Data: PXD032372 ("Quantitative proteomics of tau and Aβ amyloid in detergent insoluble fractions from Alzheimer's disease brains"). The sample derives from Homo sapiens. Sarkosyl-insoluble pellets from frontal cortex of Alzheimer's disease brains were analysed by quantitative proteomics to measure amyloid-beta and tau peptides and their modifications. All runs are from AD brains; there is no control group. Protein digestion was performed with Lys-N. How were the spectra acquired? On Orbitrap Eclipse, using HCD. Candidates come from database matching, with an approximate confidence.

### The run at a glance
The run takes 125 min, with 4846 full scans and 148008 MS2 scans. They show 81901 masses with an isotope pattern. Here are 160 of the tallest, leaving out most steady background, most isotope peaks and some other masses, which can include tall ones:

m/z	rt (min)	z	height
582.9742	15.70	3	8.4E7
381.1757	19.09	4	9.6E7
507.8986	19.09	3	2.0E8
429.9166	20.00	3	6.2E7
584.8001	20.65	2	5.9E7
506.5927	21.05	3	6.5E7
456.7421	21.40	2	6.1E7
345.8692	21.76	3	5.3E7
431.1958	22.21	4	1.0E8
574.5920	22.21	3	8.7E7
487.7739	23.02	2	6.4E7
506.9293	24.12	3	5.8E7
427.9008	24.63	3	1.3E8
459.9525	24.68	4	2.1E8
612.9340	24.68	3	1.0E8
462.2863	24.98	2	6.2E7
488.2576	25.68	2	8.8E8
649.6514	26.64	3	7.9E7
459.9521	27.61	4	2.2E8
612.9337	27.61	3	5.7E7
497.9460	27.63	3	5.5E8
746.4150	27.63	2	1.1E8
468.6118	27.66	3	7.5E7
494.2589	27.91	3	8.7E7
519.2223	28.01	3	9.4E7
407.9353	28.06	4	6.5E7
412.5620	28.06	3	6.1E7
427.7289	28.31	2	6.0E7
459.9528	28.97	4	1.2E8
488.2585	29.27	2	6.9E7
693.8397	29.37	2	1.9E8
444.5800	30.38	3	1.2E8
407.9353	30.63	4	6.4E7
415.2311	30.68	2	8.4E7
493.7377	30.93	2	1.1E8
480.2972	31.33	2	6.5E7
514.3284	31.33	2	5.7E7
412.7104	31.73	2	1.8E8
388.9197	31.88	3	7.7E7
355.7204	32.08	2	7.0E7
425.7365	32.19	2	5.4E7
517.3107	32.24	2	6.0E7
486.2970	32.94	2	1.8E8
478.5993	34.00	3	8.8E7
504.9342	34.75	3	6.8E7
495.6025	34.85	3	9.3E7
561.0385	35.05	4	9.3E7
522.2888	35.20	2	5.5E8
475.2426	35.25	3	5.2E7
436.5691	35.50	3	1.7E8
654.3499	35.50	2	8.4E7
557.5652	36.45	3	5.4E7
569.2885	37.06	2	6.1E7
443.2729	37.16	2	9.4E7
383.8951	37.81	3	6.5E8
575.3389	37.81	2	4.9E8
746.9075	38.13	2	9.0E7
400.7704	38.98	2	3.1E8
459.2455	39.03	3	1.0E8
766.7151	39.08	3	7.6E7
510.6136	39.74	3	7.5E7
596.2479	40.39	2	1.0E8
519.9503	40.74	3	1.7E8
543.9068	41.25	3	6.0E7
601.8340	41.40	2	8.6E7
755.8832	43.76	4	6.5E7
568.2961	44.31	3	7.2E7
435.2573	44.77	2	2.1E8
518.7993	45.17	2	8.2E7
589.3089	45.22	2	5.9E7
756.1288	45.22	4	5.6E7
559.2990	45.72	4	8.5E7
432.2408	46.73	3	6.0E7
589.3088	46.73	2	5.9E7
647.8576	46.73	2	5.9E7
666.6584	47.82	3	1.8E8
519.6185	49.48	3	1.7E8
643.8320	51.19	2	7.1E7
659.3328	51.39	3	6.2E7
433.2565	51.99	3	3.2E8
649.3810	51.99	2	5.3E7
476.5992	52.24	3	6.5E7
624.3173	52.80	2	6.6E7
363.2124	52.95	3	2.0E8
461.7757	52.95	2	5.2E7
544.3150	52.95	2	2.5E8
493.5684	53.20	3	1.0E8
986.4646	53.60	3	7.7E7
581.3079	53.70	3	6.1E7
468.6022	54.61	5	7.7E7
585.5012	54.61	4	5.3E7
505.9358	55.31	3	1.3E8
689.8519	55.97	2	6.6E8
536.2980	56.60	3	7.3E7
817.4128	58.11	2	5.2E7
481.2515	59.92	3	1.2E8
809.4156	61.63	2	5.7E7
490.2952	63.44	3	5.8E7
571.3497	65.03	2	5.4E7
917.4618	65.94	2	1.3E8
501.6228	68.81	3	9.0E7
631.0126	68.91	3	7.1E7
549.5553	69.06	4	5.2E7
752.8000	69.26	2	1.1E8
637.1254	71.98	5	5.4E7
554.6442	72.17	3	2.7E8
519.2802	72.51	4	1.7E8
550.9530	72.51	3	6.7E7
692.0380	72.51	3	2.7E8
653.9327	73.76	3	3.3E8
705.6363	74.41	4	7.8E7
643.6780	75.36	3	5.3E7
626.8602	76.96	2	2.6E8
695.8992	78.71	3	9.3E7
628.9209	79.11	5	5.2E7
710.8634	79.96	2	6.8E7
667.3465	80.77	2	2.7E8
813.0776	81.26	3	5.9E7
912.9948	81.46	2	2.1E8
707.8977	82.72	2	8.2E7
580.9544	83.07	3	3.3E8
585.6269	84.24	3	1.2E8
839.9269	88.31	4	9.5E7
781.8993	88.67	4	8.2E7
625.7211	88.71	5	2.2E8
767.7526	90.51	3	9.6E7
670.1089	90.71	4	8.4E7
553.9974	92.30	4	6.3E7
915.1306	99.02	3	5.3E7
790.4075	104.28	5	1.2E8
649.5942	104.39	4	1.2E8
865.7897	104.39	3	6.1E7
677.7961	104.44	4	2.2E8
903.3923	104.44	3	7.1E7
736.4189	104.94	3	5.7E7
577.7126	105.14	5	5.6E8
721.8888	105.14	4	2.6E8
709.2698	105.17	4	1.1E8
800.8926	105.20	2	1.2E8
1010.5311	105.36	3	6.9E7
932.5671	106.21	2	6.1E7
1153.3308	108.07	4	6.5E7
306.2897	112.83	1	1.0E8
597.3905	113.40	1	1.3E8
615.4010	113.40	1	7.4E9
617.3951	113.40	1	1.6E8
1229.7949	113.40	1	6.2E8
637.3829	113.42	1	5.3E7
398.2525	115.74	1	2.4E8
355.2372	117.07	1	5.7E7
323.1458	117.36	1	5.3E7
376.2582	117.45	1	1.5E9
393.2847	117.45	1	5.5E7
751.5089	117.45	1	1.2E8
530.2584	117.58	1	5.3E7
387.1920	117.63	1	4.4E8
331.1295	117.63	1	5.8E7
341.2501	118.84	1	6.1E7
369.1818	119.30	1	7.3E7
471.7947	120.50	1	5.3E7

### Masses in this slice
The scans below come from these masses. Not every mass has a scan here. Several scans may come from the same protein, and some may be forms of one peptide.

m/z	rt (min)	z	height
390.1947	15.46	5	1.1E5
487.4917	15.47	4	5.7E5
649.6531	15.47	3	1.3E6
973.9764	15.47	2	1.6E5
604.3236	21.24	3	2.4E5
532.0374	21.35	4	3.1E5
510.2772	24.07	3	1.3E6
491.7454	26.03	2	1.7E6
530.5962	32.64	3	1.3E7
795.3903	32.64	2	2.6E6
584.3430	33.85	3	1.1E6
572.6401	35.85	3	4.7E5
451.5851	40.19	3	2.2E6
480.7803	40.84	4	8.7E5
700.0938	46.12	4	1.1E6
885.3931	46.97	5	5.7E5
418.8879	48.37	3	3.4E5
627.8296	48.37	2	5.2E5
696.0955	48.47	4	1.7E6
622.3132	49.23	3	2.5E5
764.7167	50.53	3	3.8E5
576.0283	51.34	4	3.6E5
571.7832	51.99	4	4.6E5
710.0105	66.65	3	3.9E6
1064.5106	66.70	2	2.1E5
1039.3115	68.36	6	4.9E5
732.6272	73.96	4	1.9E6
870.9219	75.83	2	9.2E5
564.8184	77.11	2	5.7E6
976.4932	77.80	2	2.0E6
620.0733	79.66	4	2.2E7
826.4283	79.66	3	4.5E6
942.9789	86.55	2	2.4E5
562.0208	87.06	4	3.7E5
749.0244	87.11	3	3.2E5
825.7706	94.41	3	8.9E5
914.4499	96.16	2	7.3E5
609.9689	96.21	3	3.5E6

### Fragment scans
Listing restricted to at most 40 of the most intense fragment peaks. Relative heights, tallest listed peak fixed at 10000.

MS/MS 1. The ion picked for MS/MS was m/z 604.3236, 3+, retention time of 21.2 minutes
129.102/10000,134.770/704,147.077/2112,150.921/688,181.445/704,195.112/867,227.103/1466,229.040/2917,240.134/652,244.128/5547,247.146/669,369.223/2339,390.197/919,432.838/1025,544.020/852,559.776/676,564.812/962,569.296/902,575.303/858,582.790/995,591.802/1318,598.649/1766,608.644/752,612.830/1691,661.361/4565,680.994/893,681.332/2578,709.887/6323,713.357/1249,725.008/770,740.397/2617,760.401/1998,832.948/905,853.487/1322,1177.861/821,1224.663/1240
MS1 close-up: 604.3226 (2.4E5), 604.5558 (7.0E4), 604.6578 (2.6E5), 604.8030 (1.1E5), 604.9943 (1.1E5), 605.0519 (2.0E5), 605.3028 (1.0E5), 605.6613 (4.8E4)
Best hit: KYTPPPHHIGKGEPRP
Match confidence: 0.90
From: NADH dehydrogenase [ubiquinone] iron-sulfur protein 5 (NDUFS5, O43920)
Fragment ions: int. PP = 195.112, int. EP = 227.103, y3 = 369.223, b10^2+ = 564.812, precursor-NH3^3+ = 598.649, y11^2+ = 612.830, y12^2+ = 661.361, y13^2+ = 709.887, b13-NH3^2+ = 713.357, y7 = 740.397, y14^2+ = 760.401, y15-H2O^2+ = 832.948, y8 = 853.487, y11 = 1224.663

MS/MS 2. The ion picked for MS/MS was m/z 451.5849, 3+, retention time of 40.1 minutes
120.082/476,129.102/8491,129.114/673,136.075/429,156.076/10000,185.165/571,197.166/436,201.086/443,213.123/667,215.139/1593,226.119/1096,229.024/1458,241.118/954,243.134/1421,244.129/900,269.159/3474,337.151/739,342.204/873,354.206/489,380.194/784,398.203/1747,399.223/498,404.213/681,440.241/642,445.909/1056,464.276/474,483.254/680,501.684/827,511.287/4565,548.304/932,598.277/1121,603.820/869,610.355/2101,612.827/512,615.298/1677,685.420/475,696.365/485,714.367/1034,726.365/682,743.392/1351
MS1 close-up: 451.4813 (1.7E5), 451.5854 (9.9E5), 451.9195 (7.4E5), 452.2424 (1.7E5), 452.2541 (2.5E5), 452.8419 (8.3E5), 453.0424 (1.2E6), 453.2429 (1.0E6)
Best hit: KELEDKVIELH
Match confidence: 0.99
From: Band 4.1-like protein 3 (EPB41L3, Q9Y2J2)
Fragment ions: y1 = 156.076, int. EL-CO = 215.139, b2-NH3 = 241.118, int. EL = 243.134, int. DK = 244.129, y2 = 269.159, int. VIE = 342.204, b3-NH3 = 354.206, y3-H2O = 380.194, y3 = 398.203, precursor-NH3^3+ = 445.909, y4 = 511.287, y9^2+ = 548.304, b5-NH3 = 598.277, y10-H2O^2+ = 603.820, y5 = 610.355, y10^2+ = 612.827, b5 = 615.298, b6-NH3 = 726.365, b6 = 743.392

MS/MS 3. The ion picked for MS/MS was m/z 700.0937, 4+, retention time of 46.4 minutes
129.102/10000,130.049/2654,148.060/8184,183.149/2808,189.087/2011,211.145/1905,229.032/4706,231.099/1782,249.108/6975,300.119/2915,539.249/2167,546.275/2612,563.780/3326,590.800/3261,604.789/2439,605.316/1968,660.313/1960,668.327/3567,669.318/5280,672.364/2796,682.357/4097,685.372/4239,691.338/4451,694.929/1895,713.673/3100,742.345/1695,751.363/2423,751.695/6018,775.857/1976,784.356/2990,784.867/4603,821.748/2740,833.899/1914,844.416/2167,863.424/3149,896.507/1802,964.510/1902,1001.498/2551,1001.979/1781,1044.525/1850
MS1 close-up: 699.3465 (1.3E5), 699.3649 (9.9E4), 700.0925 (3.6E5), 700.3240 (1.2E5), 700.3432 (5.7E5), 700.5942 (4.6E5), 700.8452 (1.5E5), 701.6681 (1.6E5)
Best hit: KM(ox)ETKTESSGIETEPTVHHLPLSTE
Match confidence: 0.90
From: Band 4.1-like protein 3 (EPB41L3, Q9Y2J2)
Fragment ions: y1-H2O = 130.049, y1 = 148.060, y2-H2O = 231.099, y2 = 249.108, b10-H2O^2+ = 539.249, y5 = 546.275, b11^2+ = 604.789, b12-H2O^2+ = 660.313, b12^2+ = 669.318, int. PTVHHL = 685.372, b19^3+ = 713.673, b20^3+ = 751.363, b20^3+ isotope = 751.695, b14-NH3^2+ = 775.857, b14^2+ = 784.356

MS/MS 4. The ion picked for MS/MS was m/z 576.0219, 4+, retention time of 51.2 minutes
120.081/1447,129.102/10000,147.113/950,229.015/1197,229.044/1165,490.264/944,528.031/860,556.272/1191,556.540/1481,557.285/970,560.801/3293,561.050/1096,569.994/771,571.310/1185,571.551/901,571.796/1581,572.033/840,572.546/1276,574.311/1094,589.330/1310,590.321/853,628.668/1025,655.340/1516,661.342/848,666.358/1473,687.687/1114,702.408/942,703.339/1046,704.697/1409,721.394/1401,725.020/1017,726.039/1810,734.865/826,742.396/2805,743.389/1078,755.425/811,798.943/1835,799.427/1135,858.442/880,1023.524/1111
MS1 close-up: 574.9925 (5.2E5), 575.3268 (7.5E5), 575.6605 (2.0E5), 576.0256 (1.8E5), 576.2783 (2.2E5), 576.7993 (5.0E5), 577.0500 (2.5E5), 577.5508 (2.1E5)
Best hit: KSHRGM(ox)TPAEAEMHFLENAK picked at isotope +1
Match confidence: 0.75
Also possible: KSHRGMTP(ox)AEAEMHFLENAK picked at isotope +1 (0.05); KSHRGMTPAEAEM(ox)HFLENAK picked at isotope +1 (0.05); another sequence or form (0.15)
From: Band 4.1-like protein 3 (EPB41L3, Q9Y2J2)
Fragment ions under the best match: immonium F = 120.081, y1-H2O = 129.102, y1 = 147.113, b10^2+ = 556.272, y5-NH3 = 557.285, y5 = 574.311, y6 = 721.394, y7 = 858.442

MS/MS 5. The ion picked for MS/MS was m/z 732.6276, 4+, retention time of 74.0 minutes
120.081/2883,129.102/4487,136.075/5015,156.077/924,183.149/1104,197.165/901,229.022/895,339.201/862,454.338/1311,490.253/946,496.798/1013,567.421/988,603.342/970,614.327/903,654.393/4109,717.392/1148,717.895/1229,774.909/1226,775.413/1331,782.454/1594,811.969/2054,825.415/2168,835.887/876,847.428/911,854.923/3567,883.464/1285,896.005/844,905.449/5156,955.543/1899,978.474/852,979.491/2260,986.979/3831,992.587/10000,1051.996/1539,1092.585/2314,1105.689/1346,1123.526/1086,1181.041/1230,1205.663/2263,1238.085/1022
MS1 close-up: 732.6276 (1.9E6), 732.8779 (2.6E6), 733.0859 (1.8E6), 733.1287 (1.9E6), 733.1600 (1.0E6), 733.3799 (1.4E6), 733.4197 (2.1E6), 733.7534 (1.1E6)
Best hit: KVILLDGSEYTC(cam)DVEKRSRGQVLFD
Match confidence: 0.90
From: Band 4.1-like protein 3 (EPB41L3, Q9Y2J2)
Fragment ions: immonium F = 120.081, immonium Y = 136.075, b4 = 454.338, b5 = 567.421, y10^2+ = 603.342, y12^2+ = 717.392, y12^2+ isotope = 717.895, y13^2+ = 774.909, y13^2+ isotope = 775.413, y14^2+ = 854.923, y15^2+ = 905.449, b9 = 955.543, y16-NH3^2+ = 978.474, y16^2+ = 986.979, y19^2+ = 1123.526, y20^2+ = 1181.041, y10 = 1205.663

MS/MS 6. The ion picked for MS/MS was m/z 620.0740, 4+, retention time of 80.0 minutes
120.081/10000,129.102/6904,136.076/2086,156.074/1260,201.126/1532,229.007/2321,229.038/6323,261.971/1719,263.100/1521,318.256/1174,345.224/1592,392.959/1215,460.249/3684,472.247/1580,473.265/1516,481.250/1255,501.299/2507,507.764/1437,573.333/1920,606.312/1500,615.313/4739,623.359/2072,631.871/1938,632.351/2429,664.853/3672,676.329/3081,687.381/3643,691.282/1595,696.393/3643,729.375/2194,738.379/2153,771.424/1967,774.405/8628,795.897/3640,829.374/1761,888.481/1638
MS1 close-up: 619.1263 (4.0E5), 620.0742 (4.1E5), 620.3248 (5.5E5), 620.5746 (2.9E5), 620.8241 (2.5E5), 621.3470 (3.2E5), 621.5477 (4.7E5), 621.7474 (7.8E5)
Best hit: KRGTGGVDTAATGGVFDISNLDRLG
Match confidence: 0.99
From: Creatine kinase U-type, mitochondrial (CKMT1A, P12532)
Fragment ions: immonium F = 120.081, int. FD = 263.100, y3 = 345.224, y4 = 460.249, b10^2+ = 472.247, b11^2+ = 507.764, y5 = 573.333, b14-H2O^2+ = 606.312, b14^2+ = 615.313, b15^2+ = 664.853, y6 = 687.381, b16-H2O^2+ = 729.375, b16^2+ = 738.379, y7 = 774.405, b17^2+ = 795.897

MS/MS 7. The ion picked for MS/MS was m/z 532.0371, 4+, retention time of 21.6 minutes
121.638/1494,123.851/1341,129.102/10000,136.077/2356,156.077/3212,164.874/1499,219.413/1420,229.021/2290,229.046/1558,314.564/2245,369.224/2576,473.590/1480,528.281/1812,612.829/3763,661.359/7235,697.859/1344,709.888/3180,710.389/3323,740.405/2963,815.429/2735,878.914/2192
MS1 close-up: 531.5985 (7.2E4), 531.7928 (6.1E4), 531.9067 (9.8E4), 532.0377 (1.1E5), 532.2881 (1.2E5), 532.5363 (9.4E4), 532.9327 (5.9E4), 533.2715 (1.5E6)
Against scan 1, the neutral mass is about 314.17 Da heavier. Shared peaks include that scan's y3, y7, y11^2+, y12^2+ and y13^2+.
Best hit: KEGKYTPPPHHIGKGEPRP
Match confidence: 0.90
From: NADH dehydrogenase [ubiquinone] iron-sulfur protein 5 (NDUFS5, O43920)
Fragment ions: immonium Y = 136.077, y3 = 369.224, y13^3+ = 473.590, y11^2+ = 612.829, y12^2+ = 661.359, y13^2+ = 709.888, y13^2+ isotope = 710.389, y7 = 740.405

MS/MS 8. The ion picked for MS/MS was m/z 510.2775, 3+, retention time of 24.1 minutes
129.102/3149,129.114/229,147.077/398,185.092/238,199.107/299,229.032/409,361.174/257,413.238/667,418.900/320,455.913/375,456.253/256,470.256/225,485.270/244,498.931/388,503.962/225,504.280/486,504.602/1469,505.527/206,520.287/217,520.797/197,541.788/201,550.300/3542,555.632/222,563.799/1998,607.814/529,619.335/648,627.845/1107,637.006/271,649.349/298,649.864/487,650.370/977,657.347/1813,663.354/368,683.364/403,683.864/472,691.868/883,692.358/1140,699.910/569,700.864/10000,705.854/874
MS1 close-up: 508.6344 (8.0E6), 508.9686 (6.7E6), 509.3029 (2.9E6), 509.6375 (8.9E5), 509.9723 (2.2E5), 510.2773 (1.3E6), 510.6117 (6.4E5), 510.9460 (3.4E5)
Best hit: KSVDGRQIRVDQAG
Match confidence: 0.99
From: Cold-inducible RNA-binding protein (CIRBP, Q14011)
Fragment ions: immonium R = 129.114, y2 = 147.077, b2-NH3 = 199.107, precursor-H2O^3+ = 504.280, precursor-NH3^3+ = 504.602, b9^2+ = 520.797, y10-NH3^2+ = 541.788, y10^2+ = 550.300, y11^2+ = 607.814, b11-NH3^2+ = 619.335, b11^2+ = 627.845, y12^2+ = 657.347, b12-NH3^2+ = 683.364, b12-NH3^2+ isotope = 683.864, b12^2+ = 691.868, y13-NH3^2+ = 692.358, y13^2+ = 700.864

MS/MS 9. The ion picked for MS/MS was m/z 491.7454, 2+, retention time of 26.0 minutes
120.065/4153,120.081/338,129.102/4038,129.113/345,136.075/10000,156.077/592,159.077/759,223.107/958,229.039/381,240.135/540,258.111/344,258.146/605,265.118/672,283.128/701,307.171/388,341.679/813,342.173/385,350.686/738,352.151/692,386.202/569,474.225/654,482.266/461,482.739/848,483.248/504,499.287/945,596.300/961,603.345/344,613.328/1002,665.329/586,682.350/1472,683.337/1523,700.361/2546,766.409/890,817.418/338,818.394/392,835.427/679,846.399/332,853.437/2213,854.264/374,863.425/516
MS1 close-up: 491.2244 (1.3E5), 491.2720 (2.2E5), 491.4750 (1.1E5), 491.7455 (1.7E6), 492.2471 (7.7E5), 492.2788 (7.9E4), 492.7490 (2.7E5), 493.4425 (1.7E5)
Best hit: KEQLNSYT
Match confidence: 0.99
From: Isoform 4 of Neuronal membrane glycoprotein M6-b (GPM6B, Q13491-4)
Fragment ions: y1 = 120.065, immonium Y = 136.075, b2-H2O = 240.135, b2 = 258.146, y2-H2O = 265.118, y2 = 283.128, b5^2+ = 307.171, b6-H2O^2+ = 341.679, b6-NH3^2+ = 342.173, b6^2+ = 350.686, y3-H2O = 352.151, b3 = 386.202, b4-NH3 = 482.266, precursor-H2O^2+ = 482.739, b4 = 499.287, b5-NH3 = 596.300, b5 = 613.328, b6-H2O = 682.350, b6-NH3 = 683.337, b6 = 700.361, a7 = 835.427, b7-NH3 = 846.399, b7 = 863.425

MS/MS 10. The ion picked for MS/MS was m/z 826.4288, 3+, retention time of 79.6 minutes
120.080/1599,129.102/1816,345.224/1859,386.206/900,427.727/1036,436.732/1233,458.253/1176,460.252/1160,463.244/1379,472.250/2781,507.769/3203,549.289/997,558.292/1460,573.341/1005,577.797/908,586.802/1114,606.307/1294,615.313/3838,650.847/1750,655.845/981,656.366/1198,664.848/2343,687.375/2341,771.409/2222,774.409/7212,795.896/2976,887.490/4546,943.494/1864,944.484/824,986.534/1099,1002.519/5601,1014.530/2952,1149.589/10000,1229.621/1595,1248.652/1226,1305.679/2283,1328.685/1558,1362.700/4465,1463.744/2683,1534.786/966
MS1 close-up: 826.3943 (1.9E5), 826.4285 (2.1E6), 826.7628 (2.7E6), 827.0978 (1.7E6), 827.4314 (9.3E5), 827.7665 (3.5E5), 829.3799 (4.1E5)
The same neutral mass as scan 6, in a different charge state and at about the same time. Recurring here: that scan's b11^2+, b14^2+, b15^2+, b17^2+, y3, y4, y6 and y7.
Best hit: KRGTGGVDTAATGGVFDISNLDRLG
Match confidence: 0.99
From: Creatine kinase U-type, mitochondrial (CKMT1A, P12532)
Fragment ions: immonium F = 120.080, y3 = 345.224, b8^2+ = 386.206, b9-H2O^2+ = 427.727, b9^2+ = 436.732, y4 = 460.252, b10-H2O^2+ = 463.244, b10^2+ = 472.250, b11^2+ = 507.769, b12-H2O^2+ = 549.289, b12^2+ = 558.292, b13-H2O^2+ = 577.797, b13^2+ = 586.802, b14-H2O^2+ = 606.307, b14^2+ = 615.313, b15-H2O^2+ = 655.845, b15^2+ = 664.848, y6 = 687.375, b8 = 771.409, y7 = 774.409, b17^2+ = 795.896, y8 = 887.490, b10 = 943.494, a11 = 986.534, y9 = 1002.519, b11 = 1014.530, y10 = 1149.589, b14 = 1229.621, y11 = 1248.652, y12 = 1305.679, b15 = 1328.685, y13 = 1362.700, y14 = 1463.744, y15 = 1534.786

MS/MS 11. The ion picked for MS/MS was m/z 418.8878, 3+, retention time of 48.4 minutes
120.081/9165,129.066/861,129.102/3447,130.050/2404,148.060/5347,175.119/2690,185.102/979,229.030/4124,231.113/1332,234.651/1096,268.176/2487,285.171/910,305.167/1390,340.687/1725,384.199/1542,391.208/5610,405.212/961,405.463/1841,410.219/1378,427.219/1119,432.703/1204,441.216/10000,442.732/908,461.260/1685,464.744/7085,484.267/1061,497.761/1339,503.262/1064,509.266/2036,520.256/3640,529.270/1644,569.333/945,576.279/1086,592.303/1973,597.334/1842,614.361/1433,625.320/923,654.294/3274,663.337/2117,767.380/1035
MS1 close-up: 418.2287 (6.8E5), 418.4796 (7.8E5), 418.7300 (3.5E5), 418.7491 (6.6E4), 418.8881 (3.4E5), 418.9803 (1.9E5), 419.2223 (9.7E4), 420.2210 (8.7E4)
Best hit: KVC(cam)EHLNLLE
Match confidence: 0.99
From: Band 4.1-like protein 3 (EPB41L3, Q9Y2J2) (or a close relative)
Fragment ions: y1-H2O = 130.050, y1 = 148.060, b6^2+ = 384.199, b7-NH3^2+ = 432.703, b7^2+ = 441.216, b8^2+ = 497.761, b5 = 654.294, b6 = 767.380

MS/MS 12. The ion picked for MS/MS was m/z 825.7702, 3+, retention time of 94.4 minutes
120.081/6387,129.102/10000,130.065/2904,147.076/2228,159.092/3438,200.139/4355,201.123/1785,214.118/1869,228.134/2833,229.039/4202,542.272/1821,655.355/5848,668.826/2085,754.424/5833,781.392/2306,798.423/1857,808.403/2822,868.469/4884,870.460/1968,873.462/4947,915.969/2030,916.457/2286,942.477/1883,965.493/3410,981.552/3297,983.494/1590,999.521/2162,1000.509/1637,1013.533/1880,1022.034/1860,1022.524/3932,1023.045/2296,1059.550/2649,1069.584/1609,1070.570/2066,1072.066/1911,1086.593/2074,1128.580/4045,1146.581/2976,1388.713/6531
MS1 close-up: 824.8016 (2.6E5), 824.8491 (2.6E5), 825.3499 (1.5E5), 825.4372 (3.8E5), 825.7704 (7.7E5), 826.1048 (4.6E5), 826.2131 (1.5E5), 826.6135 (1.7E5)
Best hit: KINTESSLWSLEPGKC(cam)VLVNLS picked at isotope +1
Match confidence: 0.90
From: NudC domain-containing protein 3 (NUDCD3, Q8IVD9)
Fragment ions: immonium W = 159.092, y2-H2O = 201.123, int. PGKC(cam)V = 542.272, b8 = 873.462, b16^2+ = 915.969, b17^2+ = 965.493, y18-H2O^2+ = 1000.509, b18-NH3^2+ = 1013.533, b18^2+ = 1022.034, b9 = 1059.550, y10-NH3 = 1069.584, y10 = 1086.593, b20^2+ = 1128.580, b10 = 1146.581, b12 = 1388.713

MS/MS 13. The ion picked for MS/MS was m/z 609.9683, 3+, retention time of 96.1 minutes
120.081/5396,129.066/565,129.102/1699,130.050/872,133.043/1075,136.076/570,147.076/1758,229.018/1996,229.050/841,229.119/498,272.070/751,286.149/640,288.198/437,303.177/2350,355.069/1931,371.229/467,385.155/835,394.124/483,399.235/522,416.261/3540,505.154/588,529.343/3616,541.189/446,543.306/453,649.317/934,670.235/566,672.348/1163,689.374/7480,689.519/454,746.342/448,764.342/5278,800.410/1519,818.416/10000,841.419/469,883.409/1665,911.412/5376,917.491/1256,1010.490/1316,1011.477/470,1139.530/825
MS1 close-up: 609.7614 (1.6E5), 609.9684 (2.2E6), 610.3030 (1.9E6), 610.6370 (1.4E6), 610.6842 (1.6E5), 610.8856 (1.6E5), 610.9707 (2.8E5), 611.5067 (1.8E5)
Best hit: KIEYDDFVEC(cam)LLRQ
Match confidence: 0.99
From: NADH dehydrogenase [ubiquinone] iron-sulfur protein 5 (NDUFS5, O43920)
Fragment ions: immonium F = 120.081, y1-H2O = 129.066, y1-NH3 = 130.050, immonium C(cam) = 133.043, immonium Y = 136.076, y1 = 147.076, int. VE = 229.119, y2-NH3 = 286.149, y2 = 303.177, b3 = 371.229, int. YDD = 394.124, y3-NH3 = 399.235, y3 = 416.261, y4 = 529.343, int. YDDF = 541.189, int. C(cam)LLR = 543.306, b5 = 649.317, y5-NH3 = 672.348, y5 = 689.374, b6-H2O = 746.342, b6 = 764.342, y6-H2O = 800.410, y6 = 818.416, b13^2+ = 841.419, b7 = 911.412, y7 = 917.491, b8 = 1010.490, b9 = 1139.530

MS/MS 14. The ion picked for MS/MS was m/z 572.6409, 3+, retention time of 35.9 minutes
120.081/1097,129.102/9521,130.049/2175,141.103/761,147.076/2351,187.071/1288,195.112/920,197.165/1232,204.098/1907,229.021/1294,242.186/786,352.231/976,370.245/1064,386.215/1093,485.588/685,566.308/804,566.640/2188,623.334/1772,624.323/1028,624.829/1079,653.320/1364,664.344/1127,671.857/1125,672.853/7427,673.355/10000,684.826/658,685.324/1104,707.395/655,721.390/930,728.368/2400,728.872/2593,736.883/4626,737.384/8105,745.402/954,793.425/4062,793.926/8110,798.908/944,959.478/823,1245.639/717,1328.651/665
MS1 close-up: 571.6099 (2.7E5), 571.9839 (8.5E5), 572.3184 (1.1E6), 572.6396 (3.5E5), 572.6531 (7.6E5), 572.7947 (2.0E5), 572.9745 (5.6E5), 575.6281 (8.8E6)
Best hit: KIEAEKGRDAFPVAGQ
Match confidence: 0.90
From: UV excision repair protein RAD23 homolog A (RAD23A, P54725)
Fragment ions: immonium F = 120.081, y1-NH3 = 130.049, y1 = 147.076, y2-NH3 = 187.071, y2 = 204.098, b2 = 242.186, precursor-H2O^3+ = 566.640, b11^2+ = 623.334, y13-H2O^2+ = 664.344, b12^2+ = 671.857, b13^2+ = 721.390, b11 = 1245.639, y13-NH3 = 1328.651

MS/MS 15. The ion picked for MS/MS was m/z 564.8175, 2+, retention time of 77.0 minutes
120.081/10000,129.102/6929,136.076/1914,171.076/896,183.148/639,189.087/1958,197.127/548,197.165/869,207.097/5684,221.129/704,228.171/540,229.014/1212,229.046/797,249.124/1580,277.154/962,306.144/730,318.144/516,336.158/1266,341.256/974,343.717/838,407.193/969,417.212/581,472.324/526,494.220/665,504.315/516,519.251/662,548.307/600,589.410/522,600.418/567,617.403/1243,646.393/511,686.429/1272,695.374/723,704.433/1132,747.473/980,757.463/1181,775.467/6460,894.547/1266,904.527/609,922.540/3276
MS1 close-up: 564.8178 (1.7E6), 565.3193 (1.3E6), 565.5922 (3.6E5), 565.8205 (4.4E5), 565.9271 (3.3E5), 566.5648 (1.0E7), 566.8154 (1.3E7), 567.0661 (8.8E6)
Best hit: KVLYLSAFTS
Match confidence: 0.99
From: Thy-1 membrane glycoprotein (THY1, P04216)
Fragment ions: immonium F = 120.081, immonium Y = 136.076, y2-H2O = 189.087, y2 = 207.097, int. FT-CO = 221.129, b2 = 228.171, int. FT = 249.124, int. LY = 277.154, int. SAF = 306.144, y3-H2O = 336.158, b3 = 341.256, b6-H2O^2+ = 343.717, y4-H2O = 407.193, y5-H2O = 494.220, b4 = 504.315, a5 = 589.410, b5 = 617.403, b6-H2O = 686.429, b6 = 704.433, a7 = 747.473, b7-H2O = 757.463, b7 = 775.467, a8 = 894.547, b8-H2O = 904.527, b8 = 922.540

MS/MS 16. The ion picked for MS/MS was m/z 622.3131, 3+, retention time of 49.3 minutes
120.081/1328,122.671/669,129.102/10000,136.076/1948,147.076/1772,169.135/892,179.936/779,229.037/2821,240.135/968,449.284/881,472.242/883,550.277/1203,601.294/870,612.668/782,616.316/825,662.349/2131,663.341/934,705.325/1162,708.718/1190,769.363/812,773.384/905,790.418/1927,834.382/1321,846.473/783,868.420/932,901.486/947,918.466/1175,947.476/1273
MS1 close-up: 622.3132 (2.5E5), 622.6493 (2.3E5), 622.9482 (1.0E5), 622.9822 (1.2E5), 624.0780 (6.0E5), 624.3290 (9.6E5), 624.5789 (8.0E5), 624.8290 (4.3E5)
Best hit: KQLEYQQLEDDKLSQ
Match confidence: 0.90
From: Band 4.1-like protein 3 (EPB41L3, Q9Y2J2)
Fragment ions: b2-H2O^2+ = 120.081, immonium Y = 136.076, y1 = 147.076, b2-NH3 = 240.135, int. DDKL = 472.242, precursor-H2O^3+ = 616.316, b5 = 662.349, b6-NH3 = 773.384, y7 = 834.382, b7 = 918.466

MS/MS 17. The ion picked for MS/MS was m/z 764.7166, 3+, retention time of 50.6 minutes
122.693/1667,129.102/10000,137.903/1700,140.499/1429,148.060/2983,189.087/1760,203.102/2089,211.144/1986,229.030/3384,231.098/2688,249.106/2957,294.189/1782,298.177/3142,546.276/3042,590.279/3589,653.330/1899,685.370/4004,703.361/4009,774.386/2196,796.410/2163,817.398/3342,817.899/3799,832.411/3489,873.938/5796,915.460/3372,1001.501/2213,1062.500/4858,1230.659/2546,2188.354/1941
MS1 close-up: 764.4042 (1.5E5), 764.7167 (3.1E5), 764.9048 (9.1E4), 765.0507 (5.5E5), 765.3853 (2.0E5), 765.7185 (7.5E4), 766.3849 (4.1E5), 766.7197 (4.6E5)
Against scan 3, this peptide measures about 505.22 Da lighter. Recurring here: that scan's y1, y2 and y5.
Best hit: KTESSGIETEPTVHHLPLSTE
Match confidence: 0.90
From: Band 4.1-like protein 3 (EPB41L3, Q9Y2J2)
Fragment ions: y1 = 148.060, int. ST = 189.087, int. LP = 211.144, y2-H2O = 231.098, y2 = 249.106, int. PTV = 298.177, y5 = 546.276, b6 = 590.279, b7 = 703.361, y7 = 796.410, b15^2+ = 817.398, b15^2+ isotope = 817.899, b8 = 832.411, b16^2+ = 873.938, b9-H2O = 915.460, b10 = 1062.500, y11 = 1230.659

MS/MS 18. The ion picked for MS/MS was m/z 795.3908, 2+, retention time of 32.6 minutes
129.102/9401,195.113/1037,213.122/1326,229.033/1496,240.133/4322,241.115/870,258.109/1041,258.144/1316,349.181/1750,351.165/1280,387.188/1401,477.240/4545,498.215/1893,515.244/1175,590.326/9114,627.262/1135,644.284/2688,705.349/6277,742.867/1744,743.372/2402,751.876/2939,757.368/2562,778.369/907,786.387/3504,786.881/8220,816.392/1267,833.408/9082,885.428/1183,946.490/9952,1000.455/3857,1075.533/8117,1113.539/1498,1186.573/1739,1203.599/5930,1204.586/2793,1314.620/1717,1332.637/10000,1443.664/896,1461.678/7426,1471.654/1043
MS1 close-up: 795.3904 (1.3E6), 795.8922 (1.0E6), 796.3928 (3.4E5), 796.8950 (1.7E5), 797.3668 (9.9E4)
Best hit: KEEQELQDIQSRS
Match confidence: 0.99
From: Isoform 4 of Neuronal membrane glycoprotein M6-b (GPM6B, Q13491-4)
Fragment ions: b2-H2O = 240.133, b2-NH3 = 241.115, int. EQ = 258.109, b2 = 258.144, y3 = 349.181, b3 = 387.188, y4 = 477.240, b4-NH3 = 498.215, b4 = 515.244, y5 = 590.326, b5-NH3 = 627.262, b5 = 644.284, y6 = 705.349, b12^2+ = 742.867, b12^2+ isotope = 743.372, b6 = 757.368, precursor-H2O^2+ = 786.387, precursor-NH3^2+ = 786.881, y7 = 833.408, b7 = 885.428, y8 = 946.490, b8 = 1000.455, y9 = 1075.533, b9 = 1113.539, y10-NH3 = 1186.573, y10 = 1203.599, y11-H2O = 1314.620, y11 = 1332.637, y12-H2O = 1443.664, y12 = 1461.678

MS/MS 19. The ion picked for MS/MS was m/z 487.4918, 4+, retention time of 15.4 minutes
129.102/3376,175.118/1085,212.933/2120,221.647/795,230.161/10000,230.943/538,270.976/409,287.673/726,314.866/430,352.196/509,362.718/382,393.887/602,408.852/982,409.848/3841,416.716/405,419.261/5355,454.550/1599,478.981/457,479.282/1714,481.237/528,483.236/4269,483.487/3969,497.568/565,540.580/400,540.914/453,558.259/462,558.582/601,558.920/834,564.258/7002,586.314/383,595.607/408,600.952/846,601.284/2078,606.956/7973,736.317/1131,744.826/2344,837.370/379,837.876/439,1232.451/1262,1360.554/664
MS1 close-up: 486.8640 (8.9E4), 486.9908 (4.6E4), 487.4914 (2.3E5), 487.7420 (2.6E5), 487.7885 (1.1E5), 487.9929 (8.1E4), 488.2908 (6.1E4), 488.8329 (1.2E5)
Best hit: KKAEEERDEEEDKRR
Match confidence: 0.99
From: Band 4.1-like protein 3 (EPB41L3, Q9Y2J2)
Fragment ions: b2^2+ = 129.102, y1 = 175.118, y3-NH3^2+ = 221.647, y3^2+ = 230.161, y4^2+ = 287.673, y5^2+ = 352.196, y6^2+ = 416.716, y10^3+ = 454.550, y7^2+ = 481.237, precursor-NH3^4+ = 483.236, precursor-NH3^4+ isotope = 483.487, y11^3+ = 497.568, y12^3+ = 540.580, y12^3+ isotope = 540.914, y13^3+ = 564.258, b5 = 586.314, y14^3+ = 606.956, b12-NH3^2+ = 736.317, b12^2+ = 744.826, y13-NH3^2+ = 837.370, y13-NH3^2+ isotope = 837.876

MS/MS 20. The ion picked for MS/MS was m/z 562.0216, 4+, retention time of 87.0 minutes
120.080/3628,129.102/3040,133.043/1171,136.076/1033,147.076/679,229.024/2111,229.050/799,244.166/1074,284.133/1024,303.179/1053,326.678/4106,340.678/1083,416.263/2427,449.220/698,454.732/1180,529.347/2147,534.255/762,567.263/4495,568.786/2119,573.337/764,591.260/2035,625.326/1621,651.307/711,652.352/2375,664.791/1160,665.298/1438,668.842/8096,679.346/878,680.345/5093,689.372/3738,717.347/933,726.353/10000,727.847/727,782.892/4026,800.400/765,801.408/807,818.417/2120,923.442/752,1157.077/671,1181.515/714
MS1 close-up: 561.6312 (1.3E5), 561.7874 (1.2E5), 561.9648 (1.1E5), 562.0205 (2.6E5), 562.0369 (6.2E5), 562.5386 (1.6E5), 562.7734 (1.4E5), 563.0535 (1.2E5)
Against scan 13, this peptide measures about 417.17 Da heavier. Recurring here: scan 13's y1, y2, y3, y4, y5 and y6. Moved by the same mass: that scan's b6 to 1181.515 (b9 here).
Best hit: KEC(cam)KIEYDDFVEC(cam)LLRQ
Match confidence: 0.99
From: NADH dehydrogenase [ubiquinone] iron-sulfur protein 5 (NDUFS5, O43920)
Fragment ions: immonium F = 120.080, immonium C(cam) = 133.043, immonium Y = 136.076, y1 = 147.076, y2 = 303.179, y3 = 416.263, y4 = 529.347, b9^2+ = 591.260, b10^2+ = 664.791, b10^2+ isotope = 665.298, y5 = 689.372, y6-H2O = 800.400, y6-NH3 = 801.408, y6 = 818.417, b9 = 1181.515

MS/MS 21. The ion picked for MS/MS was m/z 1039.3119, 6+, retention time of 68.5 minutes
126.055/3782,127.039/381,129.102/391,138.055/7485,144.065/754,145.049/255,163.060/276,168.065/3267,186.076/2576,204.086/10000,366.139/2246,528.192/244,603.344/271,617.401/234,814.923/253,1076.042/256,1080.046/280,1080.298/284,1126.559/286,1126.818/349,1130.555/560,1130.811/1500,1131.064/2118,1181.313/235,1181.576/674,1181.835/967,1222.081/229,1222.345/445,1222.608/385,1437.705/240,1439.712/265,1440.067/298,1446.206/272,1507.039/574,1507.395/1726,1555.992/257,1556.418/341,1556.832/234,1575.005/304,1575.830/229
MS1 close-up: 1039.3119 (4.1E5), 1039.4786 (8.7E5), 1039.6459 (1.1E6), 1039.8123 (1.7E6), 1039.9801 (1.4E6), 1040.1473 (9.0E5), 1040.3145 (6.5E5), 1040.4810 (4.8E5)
Best hit: unassigned

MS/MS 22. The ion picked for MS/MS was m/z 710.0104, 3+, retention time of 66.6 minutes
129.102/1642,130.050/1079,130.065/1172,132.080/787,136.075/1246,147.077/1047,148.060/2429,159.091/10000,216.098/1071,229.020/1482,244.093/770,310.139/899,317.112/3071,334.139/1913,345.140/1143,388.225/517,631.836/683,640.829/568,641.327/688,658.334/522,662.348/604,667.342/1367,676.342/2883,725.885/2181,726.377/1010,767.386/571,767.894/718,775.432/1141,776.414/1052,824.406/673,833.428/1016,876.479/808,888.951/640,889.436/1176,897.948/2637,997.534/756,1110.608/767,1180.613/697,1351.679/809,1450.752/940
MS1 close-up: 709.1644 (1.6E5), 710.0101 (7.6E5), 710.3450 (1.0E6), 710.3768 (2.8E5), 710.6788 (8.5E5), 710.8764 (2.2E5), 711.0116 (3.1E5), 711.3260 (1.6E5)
Best hit: KRTFLETSTDTAVTNEWE
Match confidence: 0.99
From: Band 4.1-like protein 3 (EPB41L3, Q9Y2J2)
Fragment ions: y1-H2O = 130.050, y1 = 148.060, immonium W = 159.091, int. TN = 216.098, int. NE = 244.093, y2 = 334.139, int. TNE = 345.140, b6^2+ = 388.225, b11^2+ = 640.829, b11^2+ isotope = 641.327, b12-H2O^2+ = 667.342, b12^2+ = 676.342, b13^2+ = 725.885, b14-H2O^2+ = 767.386, b14-NH3^2+ = 767.894, b6 = 775.432, b14^2+ = 776.414, b15-H2O^2+ = 824.406, b15^2+ = 833.428, b7 = 876.479, b16-H2O^2+ = 888.951, b16-NH3^2+ = 889.436, b16^2+ = 897.948, b12 = 1351.679, b13 = 1450.752

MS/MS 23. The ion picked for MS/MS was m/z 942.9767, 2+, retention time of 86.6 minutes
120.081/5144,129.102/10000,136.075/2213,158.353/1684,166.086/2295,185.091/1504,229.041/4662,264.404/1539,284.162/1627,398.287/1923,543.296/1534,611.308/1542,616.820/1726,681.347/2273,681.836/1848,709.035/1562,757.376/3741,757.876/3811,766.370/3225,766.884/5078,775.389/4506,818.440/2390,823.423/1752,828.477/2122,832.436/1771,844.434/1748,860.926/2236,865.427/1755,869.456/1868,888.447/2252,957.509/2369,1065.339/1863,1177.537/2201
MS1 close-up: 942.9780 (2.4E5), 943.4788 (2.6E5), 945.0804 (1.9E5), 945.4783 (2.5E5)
Best hit: KIRPGEFEQFESTIGF
Match confidence: 0.99
From: Band 4.1-like protein 3 (EPB41L3, Q9Y2J2)
Fragment ions: immonium F = 120.081, y1 = 166.086, b3 = 398.287, b9^2+ = 543.296, b10^2+ = 616.820, b11^2+ = 681.347, b13-H2O^2+ = 766.370, b13-NH3^2+ = 766.884, b13^2+ = 775.389, b14-NH3^2+ = 823.423, b7 = 828.477, b8 = 957.509

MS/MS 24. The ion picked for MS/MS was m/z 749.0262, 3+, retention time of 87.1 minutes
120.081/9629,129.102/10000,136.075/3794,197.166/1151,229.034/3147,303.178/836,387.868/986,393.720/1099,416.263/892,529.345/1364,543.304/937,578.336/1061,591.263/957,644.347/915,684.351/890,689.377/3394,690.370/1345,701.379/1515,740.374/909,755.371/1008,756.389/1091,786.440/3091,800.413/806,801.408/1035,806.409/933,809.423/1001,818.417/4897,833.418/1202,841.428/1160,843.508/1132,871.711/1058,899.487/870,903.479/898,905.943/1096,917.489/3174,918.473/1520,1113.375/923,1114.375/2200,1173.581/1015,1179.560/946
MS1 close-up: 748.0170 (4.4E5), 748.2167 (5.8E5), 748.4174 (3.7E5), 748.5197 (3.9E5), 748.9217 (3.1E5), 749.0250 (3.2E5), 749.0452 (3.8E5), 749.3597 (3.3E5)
Same neutral mass as scan 20, in a different charge state and at about the same time. Recurring here: scan 20's b9^2+, y2, y3, y4, y5 and y6.
Best hit: KEC(cam)KIEYDDFVEC(cam)LLRQ
Match confidence: 0.99
From: NADH dehydrogenase [ubiquinone] iron-sulfur protein 5 (NDUFS5, O43920)
Fragment ions: immonium F = 120.081, immonium Y = 136.075, y2 = 303.178, y3 = 416.263, y4 = 529.345, int. C(cam)LLR = 543.304, b9^2+ = 591.263, y5 = 689.377, y6-H2O = 800.413, y6 = 818.417, y7-H2O = 899.487, y14-NH3^2+ = 905.943, y7 = 917.489

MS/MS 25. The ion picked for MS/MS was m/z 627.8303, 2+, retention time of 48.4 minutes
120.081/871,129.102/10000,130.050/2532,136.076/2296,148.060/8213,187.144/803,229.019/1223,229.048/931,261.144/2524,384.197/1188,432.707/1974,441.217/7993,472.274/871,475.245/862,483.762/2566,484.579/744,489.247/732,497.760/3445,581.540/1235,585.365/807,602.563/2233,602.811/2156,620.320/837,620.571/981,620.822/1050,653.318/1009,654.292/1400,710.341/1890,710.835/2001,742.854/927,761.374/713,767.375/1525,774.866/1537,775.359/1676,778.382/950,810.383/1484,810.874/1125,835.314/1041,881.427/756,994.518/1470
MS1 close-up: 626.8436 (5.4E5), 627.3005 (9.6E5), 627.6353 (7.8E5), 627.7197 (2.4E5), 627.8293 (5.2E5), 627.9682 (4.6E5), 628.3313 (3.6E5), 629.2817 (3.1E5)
The same neutral mass as scan 11, in a different charge state and at about the same time. Shared peaks include scan 11's b6^2+, b7^2+, b8^2+ and y1.
Best hit: KVC(cam)EHLNLLE
Match confidence: 0.99
From: Band 4.1-like protein 3 (EPB41L3, Q9Y2J2) (or a close relative)
Fragment ions: y1-H2O = 130.050, y1 = 148.060, y2 = 261.144, b6^2+ = 384.197, b7-NH3^2+ = 432.707, b7^2+ = 441.217, b8-NH3^2+ = 489.247, b8^2+ = 497.760, b7 = 881.427, b8 = 994.518

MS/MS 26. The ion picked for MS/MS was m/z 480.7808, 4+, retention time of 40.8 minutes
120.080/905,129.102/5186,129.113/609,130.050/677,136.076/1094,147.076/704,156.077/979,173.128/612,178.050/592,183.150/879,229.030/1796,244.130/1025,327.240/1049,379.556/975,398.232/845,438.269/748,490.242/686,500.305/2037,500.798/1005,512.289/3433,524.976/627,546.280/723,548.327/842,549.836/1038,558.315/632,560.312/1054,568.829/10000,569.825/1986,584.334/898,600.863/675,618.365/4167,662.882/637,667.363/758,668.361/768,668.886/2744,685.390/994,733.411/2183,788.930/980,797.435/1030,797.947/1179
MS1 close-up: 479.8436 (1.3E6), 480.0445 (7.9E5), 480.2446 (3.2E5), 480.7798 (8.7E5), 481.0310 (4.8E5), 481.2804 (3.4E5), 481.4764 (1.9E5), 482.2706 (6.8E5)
Best hit: KVVQETVLVEERRVVH
Match confidence: 0.99
From: Band 4.1-like protein 3 (EPB41L3, Q9Y2J2)
Fragment ions: immonium R = 129.113, y1 = 156.077, b3 = 327.240, y9^3+ = 379.556, y6^2+ = 398.232, b4-NH3 = 438.269, y8^2+ = 512.289, y9-NH3^2+ = 560.312, y9^2+ = 568.829, b5 = 584.334, y10^2+ = 618.365, b6-NH3 = 668.361, y11^2+ = 668.886, b6 = 685.390, y12^2+ = 733.411, y13-NH3^2+ = 788.930, y13^2+ = 797.435

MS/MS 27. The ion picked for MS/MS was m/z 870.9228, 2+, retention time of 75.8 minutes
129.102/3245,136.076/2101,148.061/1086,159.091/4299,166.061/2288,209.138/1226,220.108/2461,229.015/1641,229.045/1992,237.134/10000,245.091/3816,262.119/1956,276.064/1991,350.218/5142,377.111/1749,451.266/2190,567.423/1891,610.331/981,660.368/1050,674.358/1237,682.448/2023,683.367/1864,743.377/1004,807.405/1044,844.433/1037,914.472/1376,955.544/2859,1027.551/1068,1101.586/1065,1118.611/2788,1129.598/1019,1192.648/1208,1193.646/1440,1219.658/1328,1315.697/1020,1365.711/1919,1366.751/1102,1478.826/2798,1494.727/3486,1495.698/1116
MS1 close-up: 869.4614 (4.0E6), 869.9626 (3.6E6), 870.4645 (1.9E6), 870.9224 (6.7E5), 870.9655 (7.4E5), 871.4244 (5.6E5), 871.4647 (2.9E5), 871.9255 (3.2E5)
Best hit: KVILLDGSEYTC(cam)DVE
Match confidence: 0.99
From: Band 4.1-like protein 3 (EPB41L3, Q9Y2J2)
Fragment ions: immonium Y = 136.076, y1 = 148.061, int. TC(cam)D = 377.111, b5 = 567.423, b11^2+ = 610.331, b6 = 682.448, b9 = 955.544, b10-NH3 = 1101.586, b10 = 1118.611, b11 = 1219.658, b13 = 1494.727

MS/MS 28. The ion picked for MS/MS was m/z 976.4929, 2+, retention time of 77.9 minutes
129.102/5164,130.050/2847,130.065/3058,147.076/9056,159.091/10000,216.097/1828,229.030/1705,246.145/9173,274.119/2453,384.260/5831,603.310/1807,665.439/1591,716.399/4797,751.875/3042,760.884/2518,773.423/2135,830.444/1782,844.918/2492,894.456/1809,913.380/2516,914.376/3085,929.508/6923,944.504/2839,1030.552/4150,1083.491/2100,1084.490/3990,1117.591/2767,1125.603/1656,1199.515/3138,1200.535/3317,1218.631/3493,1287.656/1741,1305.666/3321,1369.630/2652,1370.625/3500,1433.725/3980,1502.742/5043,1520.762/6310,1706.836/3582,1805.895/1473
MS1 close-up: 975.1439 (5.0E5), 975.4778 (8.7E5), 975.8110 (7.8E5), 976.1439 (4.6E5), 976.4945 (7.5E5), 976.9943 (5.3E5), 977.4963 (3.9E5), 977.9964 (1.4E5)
Best hit: KPTEFIGGVTSTSQSWVQ
Match confidence: 0.99
From: Band 4.1-like protein 3 (EPB41L3, Q9Y2J2)
Fragment ions: y1-NH3 = 130.050, y1 = 147.076, immonium W = 159.091, int. SQ = 216.097, y2 = 246.145, int. SW = 274.119, b5 = 603.310, b6 = 716.399, b15-H2O^2+ = 751.875, b15^2+ = 760.884, b7 = 773.423, b8 = 830.444, b16-H2O^2+ = 844.918, b17-H2O^2+ = 894.456, b9 = 929.508, b10 = 1030.552, b11 = 1117.591, b12 = 1218.631, b13-H2O = 1287.656, b13 = 1305.666, b14 = 1433.725, b15-H2O = 1502.742, b15 = 1520.762, b16 = 1706.836, b17 = 1805.895

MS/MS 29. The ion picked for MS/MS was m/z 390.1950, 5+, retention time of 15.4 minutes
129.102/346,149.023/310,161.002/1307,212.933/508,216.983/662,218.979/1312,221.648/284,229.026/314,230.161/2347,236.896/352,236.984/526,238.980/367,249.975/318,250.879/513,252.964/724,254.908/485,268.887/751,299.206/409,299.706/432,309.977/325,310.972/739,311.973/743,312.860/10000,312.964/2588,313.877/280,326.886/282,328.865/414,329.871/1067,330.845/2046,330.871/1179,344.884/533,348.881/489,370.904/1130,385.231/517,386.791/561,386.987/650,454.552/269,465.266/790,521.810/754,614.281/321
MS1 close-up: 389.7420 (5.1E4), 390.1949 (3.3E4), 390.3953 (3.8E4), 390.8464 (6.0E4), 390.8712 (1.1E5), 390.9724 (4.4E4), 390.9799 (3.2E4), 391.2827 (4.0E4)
The same neutral mass as scan 19, in a different charge state and at about the same time. Shared peaks include scan 19's b2^2+, y3^2+ and y10^3+.
Best hit: KKAEEERDEEEDKRR
Match confidence: 0.60
Also possible: another sequence or form (0.40)
From: Band 4.1-like protein 3 (EPB41L3, Q9Y2J2), if the peptide is right
Fragment ions: b2^2+ = 129.102, y3-NH3^2+ = 221.648, y3^2+ = 230.161, precursor-NH3^5+ = 386.791, y10^3+ = 454.552, b10-NH3^2+ = 614.281

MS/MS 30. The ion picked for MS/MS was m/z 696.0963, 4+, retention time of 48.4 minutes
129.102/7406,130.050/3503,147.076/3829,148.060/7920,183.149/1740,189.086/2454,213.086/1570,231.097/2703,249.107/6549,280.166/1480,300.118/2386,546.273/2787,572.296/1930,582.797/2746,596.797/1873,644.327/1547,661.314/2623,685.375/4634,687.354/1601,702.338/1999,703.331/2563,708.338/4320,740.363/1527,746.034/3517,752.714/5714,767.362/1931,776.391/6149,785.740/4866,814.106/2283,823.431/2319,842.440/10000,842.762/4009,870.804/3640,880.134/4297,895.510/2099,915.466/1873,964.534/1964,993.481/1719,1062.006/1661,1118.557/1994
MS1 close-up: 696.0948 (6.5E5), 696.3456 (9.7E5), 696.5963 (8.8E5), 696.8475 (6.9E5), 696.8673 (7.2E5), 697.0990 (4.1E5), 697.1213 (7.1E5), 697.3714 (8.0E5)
Against scan 3, the neutral mass is about 15.99 Da lighter. Shared peaks include scan 3's y1, y2 and y5. Moved by the same mass, divided by the ion's charge: that scan's b11^2+ to 596.797, b12^2+ to 661.314, b19^3+ to 708.338, b20^3+ to 746.034.
Best hit: KMETKTESSGIETEPTVHHLPLSTE
Match confidence: 0.90
From: Band 4.1-like protein 3 (EPB41L3, Q9Y2J2)
Fragment ions: y1-H2O = 130.050, y1 = 148.060, y2-H2O = 231.097, y2 = 249.107, y5 = 546.273, int. PTVHH = 572.296, b11^2+ = 596.797, b12^2+ = 661.314, int. PTVHHL = 685.375, b13-NH3^2+ = 703.331, b19^3+ = 708.338, b20^3+ = 746.034, b14-H2O^2+ = 767.362, y8-H2O = 915.466, b18^2+ = 993.481, b19^2+ = 1062.006, b20^2+ = 1118.557

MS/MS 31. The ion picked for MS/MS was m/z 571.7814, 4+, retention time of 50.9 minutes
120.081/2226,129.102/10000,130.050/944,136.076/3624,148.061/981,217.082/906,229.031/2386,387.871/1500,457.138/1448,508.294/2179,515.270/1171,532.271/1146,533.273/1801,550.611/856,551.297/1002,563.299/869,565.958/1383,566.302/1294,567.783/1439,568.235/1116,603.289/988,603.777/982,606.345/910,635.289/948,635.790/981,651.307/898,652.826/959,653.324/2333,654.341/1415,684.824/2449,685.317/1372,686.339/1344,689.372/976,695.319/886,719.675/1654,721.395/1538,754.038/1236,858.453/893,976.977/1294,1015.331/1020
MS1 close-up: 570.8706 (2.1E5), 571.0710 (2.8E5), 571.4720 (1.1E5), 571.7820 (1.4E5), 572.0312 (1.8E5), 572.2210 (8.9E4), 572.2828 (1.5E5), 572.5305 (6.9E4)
Best hit: KSHRGMTPAEAEMHFLENAK
Match confidence: 0.60
Also possible: another sequence or form (0.40)
From: Band 4.1-like protein 3 (EPB41L3, Q9Y2J2), if the peptide is right
Fragment ions: immonium F = 120.081, y1-H2O = 129.102, y11-NH3^2+ = 651.307, y12^2+ = 695.319, y6 = 721.395, y7 = 858.453, b17^2+ = 976.977

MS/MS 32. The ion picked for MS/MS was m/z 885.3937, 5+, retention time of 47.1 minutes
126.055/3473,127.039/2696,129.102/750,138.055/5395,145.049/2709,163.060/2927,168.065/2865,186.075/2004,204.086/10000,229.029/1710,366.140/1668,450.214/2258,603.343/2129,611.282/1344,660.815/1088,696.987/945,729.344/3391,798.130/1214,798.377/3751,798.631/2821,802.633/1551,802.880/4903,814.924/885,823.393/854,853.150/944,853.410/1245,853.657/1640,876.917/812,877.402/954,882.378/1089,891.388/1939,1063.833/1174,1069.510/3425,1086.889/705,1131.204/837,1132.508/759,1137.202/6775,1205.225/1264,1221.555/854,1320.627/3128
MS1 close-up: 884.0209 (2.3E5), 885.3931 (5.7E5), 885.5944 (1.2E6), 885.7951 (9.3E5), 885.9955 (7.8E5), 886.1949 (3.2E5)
Best hit: unidentified

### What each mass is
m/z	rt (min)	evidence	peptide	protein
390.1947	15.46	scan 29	KKAEEERDEEEDKRR (uncertain)	EPB41L3, if the peptide is right
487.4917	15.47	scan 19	KKAEEERDEEEDKRR	EPB41L3
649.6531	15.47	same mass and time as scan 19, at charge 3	KKAEEERDEEEDKRR	EPB41L3
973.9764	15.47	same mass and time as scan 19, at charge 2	KKAEEERDEEEDKRR	EPB41L3
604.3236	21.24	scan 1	KYTPPPHHIGKGEPRP	NDUFS5
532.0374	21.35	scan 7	KEGKYTPPPHHIGKGEPRP	NDUFS5
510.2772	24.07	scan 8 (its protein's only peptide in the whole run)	KSVDGRQIRVDQAG	CIRBP (rests on one peptide)
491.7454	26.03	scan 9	KEQLNSYT	GPM6B
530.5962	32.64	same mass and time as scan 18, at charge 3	KEEQELQDIQSRS	GPM6B
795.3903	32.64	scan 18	KEEQELQDIQSRS	GPM6B
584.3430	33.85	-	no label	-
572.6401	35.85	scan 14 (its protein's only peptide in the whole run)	KIEAEKGRDAFPVAGQ	RAD23A (rests on one peptide)
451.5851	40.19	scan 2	KELEDKVIELH	EPB41L3
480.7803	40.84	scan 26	KVVQETVLVEERRVVH	EPB41L3
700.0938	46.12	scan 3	KM(ox)ETKTESSGIETEPTVHHLPLSTE	EPB41L3
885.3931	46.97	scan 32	no label	-
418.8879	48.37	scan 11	KVC(cam)EHLNLLE	EPB41L3 (or a close relative)
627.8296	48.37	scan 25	KVC(cam)EHLNLLE	EPB41L3 (or a close relative)
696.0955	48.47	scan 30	KMETKTESSGIETEPTVHHLPLSTE	EPB41L3
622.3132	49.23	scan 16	KQLEYQQLEDDKLSQ	EPB41L3
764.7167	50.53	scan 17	KTESSGIETEPTVHHLPLSTE	EPB41L3
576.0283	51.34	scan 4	KSHRGM(ox)TPAEAEMHFLENAK picked at isotope +1 (site uncertain)	EPB41L3
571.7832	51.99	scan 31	KSHRGMTPAEAEMHFLENAK (uncertain)	EPB41L3, if the peptide is right
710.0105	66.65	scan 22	KRTFLETSTDTAVTNEWE	EPB41L3
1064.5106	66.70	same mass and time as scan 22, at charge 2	KRTFLETSTDTAVTNEWE	EPB41L3
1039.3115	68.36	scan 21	no label	-
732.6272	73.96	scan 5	KVILLDGSEYTC(cam)DVEKRSRGQVLFD	EPB41L3
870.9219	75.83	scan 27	KVILLDGSEYTC(cam)DVE	EPB41L3
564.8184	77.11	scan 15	KVLYLSAFTS	THY1
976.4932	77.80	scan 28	KPTEFIGGVTSTSQSWVQ	EPB41L3
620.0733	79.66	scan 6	KRGTGGVDTAATGGVFDISNLDRLG	CKMT1A
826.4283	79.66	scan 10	KRGTGGVDTAATGGVFDISNLDRLG	CKMT1A
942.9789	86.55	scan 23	KIRPGEFEQFESTIGF	EPB41L3
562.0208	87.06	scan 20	KEC(cam)KIEYDDFVEC(cam)LLRQ	NDUFS5
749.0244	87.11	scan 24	KEC(cam)KIEYDDFVEC(cam)LLRQ	NDUFS5
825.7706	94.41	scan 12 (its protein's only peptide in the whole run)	KINTESSLWSLEPGKC(cam)VLVNLS picked at isotope +1	NUDCD3 (rests on one peptide)
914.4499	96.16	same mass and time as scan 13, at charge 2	KIEYDDFVEC(cam)LLRQ	NDUFS5
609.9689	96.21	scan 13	KIEYDDFVEC(cam)LLRQ	NDUFS5

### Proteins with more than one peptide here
- Scans 1, 7, 13, 20 and 24: 4 peptides of NADH dehydrogenase [ubiquinone] iron-sulfur protein 5 (NDUFS5, O43920). These scans cover residues 54-70 and 88-106 of its 106 residues.
- Scans 2, 3, 4, 5, 11, 16, 17, 19, 22, 23, 25, 26, 27, 28 and 30: 13 peptides of Band 4.1-like protein 3 (EPB41L3, Q9Y2J2). These scans cover residues 75-89, 113-147, 261-291, 350-365, 472-486, 739-756 and 807-865 of its 1087 residues. 1 of the peptides could also come from a close relative. Scans 29 and 31 may belong here too.
- Scans 9 and 18: 2 peptides of Isoform 4 of Neuronal membrane glycoprotein M6-b (GPM6B, Q13491-4). These scans cover residues 308-328 of its 328 residues.